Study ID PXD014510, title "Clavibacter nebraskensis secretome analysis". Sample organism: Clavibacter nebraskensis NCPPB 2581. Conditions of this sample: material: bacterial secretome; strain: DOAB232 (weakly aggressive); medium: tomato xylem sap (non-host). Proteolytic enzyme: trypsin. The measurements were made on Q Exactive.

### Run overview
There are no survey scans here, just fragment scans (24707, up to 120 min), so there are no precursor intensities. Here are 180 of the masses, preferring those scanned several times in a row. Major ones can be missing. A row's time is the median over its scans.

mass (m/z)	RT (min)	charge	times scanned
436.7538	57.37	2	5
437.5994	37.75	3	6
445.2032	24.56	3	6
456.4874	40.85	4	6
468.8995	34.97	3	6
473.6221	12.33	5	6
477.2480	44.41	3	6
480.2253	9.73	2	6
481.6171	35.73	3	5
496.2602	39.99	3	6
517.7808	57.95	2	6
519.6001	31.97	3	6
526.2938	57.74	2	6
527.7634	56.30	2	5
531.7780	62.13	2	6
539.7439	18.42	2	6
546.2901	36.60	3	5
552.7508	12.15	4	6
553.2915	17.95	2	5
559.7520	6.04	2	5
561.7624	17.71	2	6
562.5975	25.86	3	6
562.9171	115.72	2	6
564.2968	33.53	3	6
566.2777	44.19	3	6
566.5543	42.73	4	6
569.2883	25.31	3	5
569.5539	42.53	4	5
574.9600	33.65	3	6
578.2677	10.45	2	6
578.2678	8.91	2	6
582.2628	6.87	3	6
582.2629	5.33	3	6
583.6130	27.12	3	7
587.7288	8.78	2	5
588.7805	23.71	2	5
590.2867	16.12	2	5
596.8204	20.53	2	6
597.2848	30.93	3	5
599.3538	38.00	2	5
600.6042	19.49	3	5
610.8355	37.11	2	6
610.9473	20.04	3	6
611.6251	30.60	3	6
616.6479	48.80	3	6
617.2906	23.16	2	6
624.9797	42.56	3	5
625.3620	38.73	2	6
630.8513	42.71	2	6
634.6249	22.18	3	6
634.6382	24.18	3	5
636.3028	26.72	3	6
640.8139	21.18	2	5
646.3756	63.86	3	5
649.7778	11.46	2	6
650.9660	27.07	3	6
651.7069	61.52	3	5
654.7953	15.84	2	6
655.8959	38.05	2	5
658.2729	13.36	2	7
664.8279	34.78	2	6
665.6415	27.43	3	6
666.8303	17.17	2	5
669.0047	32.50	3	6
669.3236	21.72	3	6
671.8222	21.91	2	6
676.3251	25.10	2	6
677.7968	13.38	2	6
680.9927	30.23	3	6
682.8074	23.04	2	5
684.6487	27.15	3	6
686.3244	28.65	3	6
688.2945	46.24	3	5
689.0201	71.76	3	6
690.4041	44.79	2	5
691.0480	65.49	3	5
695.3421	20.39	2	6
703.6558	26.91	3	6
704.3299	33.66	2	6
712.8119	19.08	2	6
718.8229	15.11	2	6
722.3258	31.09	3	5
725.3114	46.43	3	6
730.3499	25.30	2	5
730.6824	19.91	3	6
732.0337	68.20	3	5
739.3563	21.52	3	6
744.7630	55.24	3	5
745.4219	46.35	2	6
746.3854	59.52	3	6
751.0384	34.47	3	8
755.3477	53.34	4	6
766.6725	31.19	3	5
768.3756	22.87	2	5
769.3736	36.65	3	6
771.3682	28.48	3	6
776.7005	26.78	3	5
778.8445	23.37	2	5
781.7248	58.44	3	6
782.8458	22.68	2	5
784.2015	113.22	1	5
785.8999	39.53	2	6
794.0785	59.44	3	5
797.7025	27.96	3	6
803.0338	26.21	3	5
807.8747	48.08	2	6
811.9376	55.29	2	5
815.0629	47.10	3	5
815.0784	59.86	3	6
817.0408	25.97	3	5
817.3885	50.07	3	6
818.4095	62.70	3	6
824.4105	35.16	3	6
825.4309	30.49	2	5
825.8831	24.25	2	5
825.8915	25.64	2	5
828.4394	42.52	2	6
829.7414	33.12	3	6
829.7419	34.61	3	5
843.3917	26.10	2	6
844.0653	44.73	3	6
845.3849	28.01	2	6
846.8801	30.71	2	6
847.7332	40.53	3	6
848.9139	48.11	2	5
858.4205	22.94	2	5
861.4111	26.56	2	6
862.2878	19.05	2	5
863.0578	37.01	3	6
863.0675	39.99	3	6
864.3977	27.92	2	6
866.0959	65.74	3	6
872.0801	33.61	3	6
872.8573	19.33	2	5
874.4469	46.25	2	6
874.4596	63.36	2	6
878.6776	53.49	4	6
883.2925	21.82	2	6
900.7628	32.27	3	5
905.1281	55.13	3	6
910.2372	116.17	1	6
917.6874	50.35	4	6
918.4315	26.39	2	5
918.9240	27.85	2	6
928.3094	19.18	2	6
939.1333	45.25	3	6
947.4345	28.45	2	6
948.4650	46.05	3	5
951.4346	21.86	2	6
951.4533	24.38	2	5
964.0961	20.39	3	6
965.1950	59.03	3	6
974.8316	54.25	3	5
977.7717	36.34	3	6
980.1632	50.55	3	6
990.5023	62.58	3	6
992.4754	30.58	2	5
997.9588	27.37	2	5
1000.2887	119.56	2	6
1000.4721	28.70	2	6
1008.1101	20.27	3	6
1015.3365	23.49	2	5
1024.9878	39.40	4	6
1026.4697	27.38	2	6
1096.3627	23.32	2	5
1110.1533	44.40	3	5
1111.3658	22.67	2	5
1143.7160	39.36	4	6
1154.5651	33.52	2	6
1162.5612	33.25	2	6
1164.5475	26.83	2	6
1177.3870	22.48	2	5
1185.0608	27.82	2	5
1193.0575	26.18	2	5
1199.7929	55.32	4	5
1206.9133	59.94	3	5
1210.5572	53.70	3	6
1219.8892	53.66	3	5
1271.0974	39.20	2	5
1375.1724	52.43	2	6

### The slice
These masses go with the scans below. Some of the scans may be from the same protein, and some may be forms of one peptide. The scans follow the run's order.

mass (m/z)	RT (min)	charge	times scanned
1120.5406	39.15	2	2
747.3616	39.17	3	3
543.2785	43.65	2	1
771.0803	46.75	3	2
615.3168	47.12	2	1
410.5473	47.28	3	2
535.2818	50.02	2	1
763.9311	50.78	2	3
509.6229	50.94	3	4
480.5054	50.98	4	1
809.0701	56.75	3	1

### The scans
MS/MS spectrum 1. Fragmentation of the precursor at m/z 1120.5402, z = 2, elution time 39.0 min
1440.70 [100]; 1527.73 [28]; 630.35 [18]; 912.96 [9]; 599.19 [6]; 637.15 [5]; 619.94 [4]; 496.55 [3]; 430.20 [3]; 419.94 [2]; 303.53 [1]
Fragment ions: y6 (630.35); y16 (1440.70); y17 (1527.73); y20(2+) (912.96)
First choice: AADSAPSLSPGDGADAVGAPLGESK (prob. 60%); else other (prob. 40%)
From: Hypothetical membrane protein (CMN_02345, A0AAI9EL15), if the peptide is right

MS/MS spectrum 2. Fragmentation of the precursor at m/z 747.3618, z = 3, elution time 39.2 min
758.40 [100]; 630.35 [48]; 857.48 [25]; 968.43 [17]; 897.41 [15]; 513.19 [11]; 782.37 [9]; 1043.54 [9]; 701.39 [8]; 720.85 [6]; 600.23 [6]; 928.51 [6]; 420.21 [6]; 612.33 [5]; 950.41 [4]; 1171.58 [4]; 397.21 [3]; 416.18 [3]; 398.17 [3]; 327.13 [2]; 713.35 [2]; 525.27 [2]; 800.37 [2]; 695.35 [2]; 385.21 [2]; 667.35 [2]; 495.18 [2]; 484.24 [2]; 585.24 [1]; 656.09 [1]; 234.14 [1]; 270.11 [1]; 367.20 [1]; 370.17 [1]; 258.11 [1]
Fragment ions: y2 (234.14); y4 (420.21); y6 (630.35); y7 (701.39); y8 (758.40); y9 (857.48); y10 (928.51); y11 (1043.54); y16(2+) (720.85); b3 (258.11); b5 (416.18); b8 (713.35); b9 (800.37); y6-18 (612.33); b4-18 (327.13); b5-18 (398.17); b9-18 (782.37); internal-PGD (270.11); internal-PSLS (385.21); internal-PLGE (397.21); internal-PLGES (484.24); internal-PGDGAD (513.19)
First choice: AADSAPSLSPGDGADAVGAPLGESK (prob. 99%)
From: Hypothetical membrane protein (CMN_02345, A0AAI9EL15)

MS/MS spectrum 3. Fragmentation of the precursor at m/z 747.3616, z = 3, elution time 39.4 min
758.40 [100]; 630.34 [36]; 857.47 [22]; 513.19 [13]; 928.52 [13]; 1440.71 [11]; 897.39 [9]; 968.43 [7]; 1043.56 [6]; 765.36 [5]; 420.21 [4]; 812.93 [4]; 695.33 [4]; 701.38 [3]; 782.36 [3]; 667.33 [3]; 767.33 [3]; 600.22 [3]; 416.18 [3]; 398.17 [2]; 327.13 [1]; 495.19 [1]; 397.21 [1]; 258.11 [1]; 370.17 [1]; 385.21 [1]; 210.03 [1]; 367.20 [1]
Same precursor as scan 2 and at about the same time. The peaks in common include scan 2's b5, y4, y6, y7, y8, y9, y10 and y11.
Fragment ions: y4 (420.21); y6 (630.34); y7 (701.38); y8 (758.40); y9 (857.47); y10 (928.52); y11 (1043.56); y16 (1440.71); b3 (258.11); b5 (416.18); b4-18 (327.13); b5-18 (398.17); b8-18 (695.33); b9-18 (782.36); internal-PSLS (385.21); internal-PLGE (397.21)
First choice: AADSAPSLSPGDGADAVGAPLGESK (prob. 90%)
From: Hypothetical membrane protein (CMN_02345, A0AAI9EL15)

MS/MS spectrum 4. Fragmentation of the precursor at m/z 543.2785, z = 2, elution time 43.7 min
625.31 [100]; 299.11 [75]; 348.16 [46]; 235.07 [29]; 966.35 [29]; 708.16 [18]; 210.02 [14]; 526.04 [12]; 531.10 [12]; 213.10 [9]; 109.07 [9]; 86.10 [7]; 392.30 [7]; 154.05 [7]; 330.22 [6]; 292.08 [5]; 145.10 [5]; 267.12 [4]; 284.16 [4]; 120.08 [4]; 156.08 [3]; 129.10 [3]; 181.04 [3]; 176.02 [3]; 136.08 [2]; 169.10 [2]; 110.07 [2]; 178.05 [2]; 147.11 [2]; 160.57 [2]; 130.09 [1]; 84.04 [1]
Fragment ions: y1 (156.08); y2 (213.10); y6 (625.31); b2 (235.07); b3 (348.16); b3-64 (284.16); internal-PA (169.10); imm. L/I (86.10); imm. H (110.07)
First choice: SM(ox)IIPAMLGH (prob. 98%)
From: Small ribosomal subunit protein uS19 (rpsS, A0AAI8ZK48)

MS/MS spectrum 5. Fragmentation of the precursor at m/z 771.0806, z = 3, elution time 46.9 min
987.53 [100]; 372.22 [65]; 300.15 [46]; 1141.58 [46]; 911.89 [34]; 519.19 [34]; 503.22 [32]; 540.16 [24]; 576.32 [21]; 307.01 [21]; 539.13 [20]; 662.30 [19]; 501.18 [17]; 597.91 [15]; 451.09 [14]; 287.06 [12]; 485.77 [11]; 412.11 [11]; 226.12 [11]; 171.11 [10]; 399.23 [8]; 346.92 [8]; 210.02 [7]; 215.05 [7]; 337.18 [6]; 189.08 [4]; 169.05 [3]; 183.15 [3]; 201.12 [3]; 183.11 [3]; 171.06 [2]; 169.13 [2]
Fragment ions: y3 (372.22); y5 (576.32); y9 (987.53); b2 (171.11); b3 (300.15); b4 (399.23); internal-PQ (226.12)
First choice: VAEVPLGGTATGTGINTPVGFPQK (prob. 90%)
From: Fumarate hydratase class II (fumC, A0AAI8ZJI1)

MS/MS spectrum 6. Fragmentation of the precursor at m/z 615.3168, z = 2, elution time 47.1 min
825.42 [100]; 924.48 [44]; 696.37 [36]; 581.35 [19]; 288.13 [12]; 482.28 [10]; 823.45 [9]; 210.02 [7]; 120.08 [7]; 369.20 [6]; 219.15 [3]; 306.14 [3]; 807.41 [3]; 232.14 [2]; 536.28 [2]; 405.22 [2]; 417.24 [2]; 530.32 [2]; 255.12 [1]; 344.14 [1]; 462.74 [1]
Fragment ions: y2 (232.14); y3 (369.20); y4 (482.28); y5 (581.35); y6 (696.37); y7 (825.42); y8 (924.48); y8(2+) (462.74); y9(2+) (536.28); b3 (306.14); b4 (405.22); y7-18 (807.41); b3-18 (288.13); internal-VED (344.14); imm. F (120.08)
First choice: GTFVEDVLHGR (prob. 99%)
From: Hypothetical membrane protein (CMN_02345, A0AAI9EL15)

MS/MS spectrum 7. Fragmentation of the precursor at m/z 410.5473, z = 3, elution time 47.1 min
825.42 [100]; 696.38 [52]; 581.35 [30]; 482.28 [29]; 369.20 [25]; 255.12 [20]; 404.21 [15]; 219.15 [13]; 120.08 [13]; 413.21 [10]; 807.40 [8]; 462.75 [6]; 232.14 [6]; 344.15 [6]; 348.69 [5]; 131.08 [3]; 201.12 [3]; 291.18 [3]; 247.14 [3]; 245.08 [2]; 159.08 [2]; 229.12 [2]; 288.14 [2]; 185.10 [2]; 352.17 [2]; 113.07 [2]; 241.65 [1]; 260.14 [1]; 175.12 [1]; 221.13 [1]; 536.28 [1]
The same neutral mass as scan 6, in a different charge state and at about the same time. The peaks in common include that scan's y2, y3, y4, y5, y6, y7, y8(2+) and y9(2+).
Fragment ions: y1 (175.12); y2 (232.14); y3 (369.20); y3(2+) (185.10); y4 (482.28); y4(2+) (241.65); y5 (581.35); y5(2+) (291.18); y6 (696.38); y6(2+) (348.69); y7 (825.42); y7(2+) (413.21); y8(2+) (462.75); y9(2+) (536.28); b2 (159.08); y3-17 (352.17); y7-18 (807.40); y7-18(2+) (404.21); b3-18 (288.14); a2 (131.08); internal-VE-28 (201.12); internal-FV-28 (219.15); internal-VE (229.12); internal-ED (245.08); internal-FV (247.14); internal-VED (344.15); imm. F (120.08)
First choice: GTFVEDVLHGR (prob. 99%)
From: Hypothetical membrane protein (CMN_02345, A0AAI9EL15)

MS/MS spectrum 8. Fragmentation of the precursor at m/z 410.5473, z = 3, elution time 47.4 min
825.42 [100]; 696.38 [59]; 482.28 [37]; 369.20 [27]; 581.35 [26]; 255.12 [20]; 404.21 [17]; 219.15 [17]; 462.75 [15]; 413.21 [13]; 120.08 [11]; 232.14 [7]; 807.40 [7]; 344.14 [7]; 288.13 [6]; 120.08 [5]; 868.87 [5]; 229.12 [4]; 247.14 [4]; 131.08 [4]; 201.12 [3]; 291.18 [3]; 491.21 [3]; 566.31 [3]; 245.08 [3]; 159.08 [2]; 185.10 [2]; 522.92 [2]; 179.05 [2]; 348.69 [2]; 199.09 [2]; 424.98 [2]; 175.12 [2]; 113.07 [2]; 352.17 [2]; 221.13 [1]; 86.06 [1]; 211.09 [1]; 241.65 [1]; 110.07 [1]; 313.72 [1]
The same precursor as scan 7 and at about the same time. Shared peaks include that scan's y4(2+), y5, y5(2+), y6, y6(2+), y7, y7(2+) and y8(2+).
Fragment ions: y1 (175.12); y2 (232.14); y3 (369.20); y3(2+) (185.10); y4 (482.28); y4(2+) (241.65); y5 (581.35); y5(2+) (291.18); y6 (696.38); y6(2+) (348.69); y7 (825.42); y7(2+) (413.21); y8(2+) (462.75); b2 (159.08); y3-17 (352.17); y7-18 (807.40); y7-18(2+) (404.21); b3-18 (288.13); a2 (131.08); internal-VE-28 (201.12); internal-FV-28 (219.15); internal-VE (229.12); internal-ED (245.08); internal-FV (247.14); internal-VED (344.14); internal-FVED (491.21); imm. H (110.07); imm. F (120.08)
First choice: GTFVEDVLHGR (prob. 99%)
From: Hypothetical membrane protein (CMN_02345, A0AAI9EL15)

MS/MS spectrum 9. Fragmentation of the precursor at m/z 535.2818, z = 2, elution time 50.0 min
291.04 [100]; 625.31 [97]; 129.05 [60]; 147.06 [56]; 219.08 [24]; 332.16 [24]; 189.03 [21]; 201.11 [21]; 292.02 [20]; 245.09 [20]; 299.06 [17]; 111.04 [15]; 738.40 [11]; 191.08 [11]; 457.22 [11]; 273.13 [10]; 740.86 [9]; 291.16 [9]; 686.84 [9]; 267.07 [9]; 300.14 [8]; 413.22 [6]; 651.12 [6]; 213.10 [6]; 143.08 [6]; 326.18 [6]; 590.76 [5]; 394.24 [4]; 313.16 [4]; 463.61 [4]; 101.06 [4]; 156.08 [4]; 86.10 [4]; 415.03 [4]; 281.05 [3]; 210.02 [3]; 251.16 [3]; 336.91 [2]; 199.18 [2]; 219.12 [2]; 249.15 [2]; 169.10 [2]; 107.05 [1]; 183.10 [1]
Compared with scan 4, the neutral mass is about 15.99 Da lighter. Recurring here: that scan's y1, y2 and y6. Moved by the same mass: that scan's b2 to 219.08, b3 to 332.16.
Fragment ions: y1 (156.08); y2 (213.10); y3 (326.18); y4 (457.22); y6 (625.31); y6(2+) (313.16); y7 (738.40); b2 (219.08); b3 (332.16); a2 (191.08); internal-PAM (300.14); internal-IPAM (413.22); imm. L/I (86.10)
First choice: SMIIPAMLGH (prob. 99%)
From: Small ribosomal subunit protein uS19 (rpsS, A0AAI8ZK48)

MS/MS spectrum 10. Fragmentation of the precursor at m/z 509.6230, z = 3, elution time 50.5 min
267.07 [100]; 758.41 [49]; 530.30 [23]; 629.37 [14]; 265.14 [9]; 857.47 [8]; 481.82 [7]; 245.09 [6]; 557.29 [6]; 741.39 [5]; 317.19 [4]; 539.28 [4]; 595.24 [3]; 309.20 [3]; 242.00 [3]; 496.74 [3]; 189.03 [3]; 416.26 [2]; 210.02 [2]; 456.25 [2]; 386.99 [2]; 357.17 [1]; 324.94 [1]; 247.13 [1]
Fragment ions: y3 (317.19); y4 (416.26); y5 (530.30); y6 (629.37); y7 (758.41); y8 (857.47); b5 (557.29); y7-17 (741.39); b5-18 (539.28); internal-DQL (357.17)
First choice: ITVDQLVEVNVAAR (prob. 99%)
From: Hypothetical membrane protein (CMN_02345, A0AAI9EL15)

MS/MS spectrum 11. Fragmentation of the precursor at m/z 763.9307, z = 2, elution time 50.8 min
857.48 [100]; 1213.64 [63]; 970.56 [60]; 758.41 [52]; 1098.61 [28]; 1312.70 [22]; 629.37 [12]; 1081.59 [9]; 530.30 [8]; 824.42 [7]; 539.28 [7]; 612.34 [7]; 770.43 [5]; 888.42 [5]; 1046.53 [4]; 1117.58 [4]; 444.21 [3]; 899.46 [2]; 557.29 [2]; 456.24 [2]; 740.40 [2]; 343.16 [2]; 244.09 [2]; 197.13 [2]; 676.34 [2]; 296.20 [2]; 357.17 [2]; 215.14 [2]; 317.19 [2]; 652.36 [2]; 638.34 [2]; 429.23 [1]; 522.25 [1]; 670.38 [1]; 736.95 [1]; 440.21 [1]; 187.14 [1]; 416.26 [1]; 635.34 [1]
The same neutral mass as scan 10, in a different charge state and at about the same time. Recurring here: scan 10's b5, y3, y4, y5, y6, y7 and y8.
Fragment ions: y3 (317.19); y4 (416.26); y5 (530.30); y6 (629.37); y7 (758.41); y8 (857.48); y9 (970.56); y10 (1098.61); y11 (1213.64); y12 (1312.70); b2 (215.14); b4 (429.23); b5 (557.29); y6-17 (612.34); y7-18 (740.40); y10-17 (1081.59); b2-18 (197.13); b3-18 (296.20); b5-18 (539.28); b6-18 (652.36); a2 (187.14); internal-DQ (244.09); internal-VDQ (343.16); internal-DQL (357.17); internal-TVDQ (444.21); internal-VDQL (456.24)
First choice: ITVDQLVEVNVAAR (prob. 99%)
From: Hypothetical membrane protein (CMN_02345, A0AAI9EL15)

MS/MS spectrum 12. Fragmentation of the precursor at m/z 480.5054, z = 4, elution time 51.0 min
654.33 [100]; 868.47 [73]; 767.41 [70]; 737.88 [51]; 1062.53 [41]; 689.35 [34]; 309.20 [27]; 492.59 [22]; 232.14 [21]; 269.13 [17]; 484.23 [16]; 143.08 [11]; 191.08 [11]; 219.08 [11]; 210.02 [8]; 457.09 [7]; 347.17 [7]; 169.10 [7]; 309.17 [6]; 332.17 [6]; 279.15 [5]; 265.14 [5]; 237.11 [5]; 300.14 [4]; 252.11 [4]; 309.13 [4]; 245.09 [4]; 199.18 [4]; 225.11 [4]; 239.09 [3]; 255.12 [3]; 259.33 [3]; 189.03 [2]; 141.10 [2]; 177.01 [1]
Compared with scan 9, the neutral mass is about 849.44 Da heavier. Recurring here: scan 9's b2 and b3. Shifted by that mass, divided by the ion's charge: that scan's y2 to 1062.53 (y10 here), y6(2+) to 737.88 (y14(2+) here).
Fragment ions: y2 (232.14); y3 (347.17); y4 (484.23); y6 (654.33); y7 (767.41); y8 (868.47); y10 (1062.53); y13(2+) (689.35); y14(2+) (737.88); b2 (219.08); b3 (332.17); a2 (191.08); internal-PA-28 (141.10); internal-PA (169.10); internal-PAM (300.14)
First choice: SMIIPAMLGHTIAVHDGR (prob. 99%)
From: Small ribosomal subunit protein uS19 (rpsS, A0AAI8ZK48)

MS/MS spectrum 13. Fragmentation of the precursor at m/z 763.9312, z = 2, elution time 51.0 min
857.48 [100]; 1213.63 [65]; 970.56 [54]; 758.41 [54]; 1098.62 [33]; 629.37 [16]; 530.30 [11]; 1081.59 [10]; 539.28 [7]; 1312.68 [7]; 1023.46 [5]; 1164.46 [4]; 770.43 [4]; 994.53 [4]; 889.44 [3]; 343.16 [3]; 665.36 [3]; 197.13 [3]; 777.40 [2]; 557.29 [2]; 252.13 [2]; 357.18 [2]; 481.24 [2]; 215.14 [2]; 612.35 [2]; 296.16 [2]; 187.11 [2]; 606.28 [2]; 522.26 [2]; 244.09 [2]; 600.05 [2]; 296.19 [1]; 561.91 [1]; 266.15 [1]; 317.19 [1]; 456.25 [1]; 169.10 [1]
Same neutral mass as scan 10, in a different charge state. Shared peaks include scan 10's b5, y3, y5, y6, y7 and y8.
Fragment ions: y3 (317.19); y5 (530.30); y6 (629.37); y7 (758.41); y8 (857.48); y9 (970.56); y10 (1098.62); y11 (1213.63); b2 (215.14); b5 (557.29); y6-17 (612.35); y10-17 (1081.59); b2-18 (197.13); b3-18 (296.19); b5-18 (539.28); internal-DQ (244.09); internal-VDQ (343.16); internal-DQL (357.18)
First choice: ITVDQLVEVNVAAR (prob. 99%)
From: Hypothetical membrane protein (CMN_02345, A0AAI9EL15)

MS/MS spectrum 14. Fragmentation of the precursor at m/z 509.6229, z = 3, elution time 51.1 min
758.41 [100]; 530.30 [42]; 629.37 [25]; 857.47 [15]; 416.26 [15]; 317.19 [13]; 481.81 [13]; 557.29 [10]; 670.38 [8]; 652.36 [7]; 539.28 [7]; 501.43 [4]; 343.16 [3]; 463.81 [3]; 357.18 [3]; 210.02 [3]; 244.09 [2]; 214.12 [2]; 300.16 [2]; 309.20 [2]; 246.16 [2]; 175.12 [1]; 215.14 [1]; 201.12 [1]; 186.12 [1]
Same neutral mass as scan 11, in a different charge state and at about the same time. The peaks in common include that scan's b2, b5, y3, y4, y5, y6, y7 and y8.
Fragment ions: y1 (175.12); y2 (246.16); y3 (317.19); y4 (416.26); y5 (530.30); y6 (629.37); y7 (758.41); y8 (857.47); b2 (215.14); b5 (557.29); b6 (670.38); y3-17 (300.16); b5-18 (539.28); b6-18 (652.36); internal-VN-28 (186.12); internal-TV (201.12); internal-VN (214.12); internal-DQ (244.09); internal-VDQ (343.16); internal-DQL (357.18)
First choice: ITVDQLVEVNVAAR (prob. 99%)
From: Hypothetical membrane protein (CMN_02345, A0AAI9EL15)

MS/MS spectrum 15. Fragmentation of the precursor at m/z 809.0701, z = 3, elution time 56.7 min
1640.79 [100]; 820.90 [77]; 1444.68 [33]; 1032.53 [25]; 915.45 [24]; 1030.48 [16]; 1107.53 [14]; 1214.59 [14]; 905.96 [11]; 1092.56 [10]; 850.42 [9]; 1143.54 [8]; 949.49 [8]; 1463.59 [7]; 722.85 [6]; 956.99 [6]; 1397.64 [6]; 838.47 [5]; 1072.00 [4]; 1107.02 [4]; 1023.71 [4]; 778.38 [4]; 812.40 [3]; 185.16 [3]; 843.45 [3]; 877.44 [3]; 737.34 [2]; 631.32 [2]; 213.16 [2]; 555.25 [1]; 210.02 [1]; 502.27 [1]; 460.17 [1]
Fragment ions: y5 (502.27); y6 (631.32); y7 (778.38); y8 (915.45); y9 (1030.48); y10 (1143.54); y11 (1214.59); y13 (1444.68); y13(2+) (722.85); y15 (1640.79); y15(2+) (820.90); y16(2+) (877.44); y17(2+) (905.96); y21(2+) (1107.02); b2 (213.16); y15-17(2+) (812.40); a2 (185.16)
First choice: VLADDTGLPVTEALDHFEAQGAR (prob. 99%)
From: Fumarate hydratase class II (fumC, A0AAI8ZJI1)

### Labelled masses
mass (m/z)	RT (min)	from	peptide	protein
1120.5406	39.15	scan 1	AADSAPSLSPGDGADAVGAPLGESK (uncertain)	Hypothetical membrane protein (A0AAI9EL15), if the peptide is right
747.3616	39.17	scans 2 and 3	AADSAPSLSPGDGADAVGAPLGESK	Hypothetical membrane protein (A0AAI9EL15)
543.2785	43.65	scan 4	SM(ox)IIPAMLGH	rpsS
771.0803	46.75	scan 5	VAEVPLGGTATGTGINTPVGFPQK	fumC
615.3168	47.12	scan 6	GTFVEDVLHGR	Hypothetical membrane protein (A0AAI9EL15)
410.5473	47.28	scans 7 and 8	GTFVEDVLHGR	Hypothetical membrane protein (A0AAI9EL15)
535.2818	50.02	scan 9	SMIIPAMLGH	rpsS
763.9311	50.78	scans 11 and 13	ITVDQLVEVNVAAR	Hypothetical membrane protein (A0AAI9EL15)
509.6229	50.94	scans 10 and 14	ITVDQLVEVNVAAR	Hypothetical membrane protein (A0AAI9EL15)
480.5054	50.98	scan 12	SMIIPAMLGHTIAVHDGR	rpsS
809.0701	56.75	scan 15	VLADDTGLPVTEALDHFEAQGAR	fumC

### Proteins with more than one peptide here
- Scans 2, 3, 6, 7, 8, 10, 11, 13 and 14: 3 peptides of Hypothetical membrane protein (CMN_02345, A0AAI9EL15). These scans cover residues 65-89 and 115-139 of its 227 residues. Scan 1 may belong here too.
- Scans 4, 9 and 12: 2 peptides of Small ribosomal subunit protein uS19 (rpsS, A0AAI8ZK48). These scans cover residues 38-55 of its 93 residues.
- Scans 5 and 15: 2 peptides of Fumarate hydratase class II (fumC, A0AAI8ZJI1). These scans cover residues 228-251 and 255-277 of its 475 residues.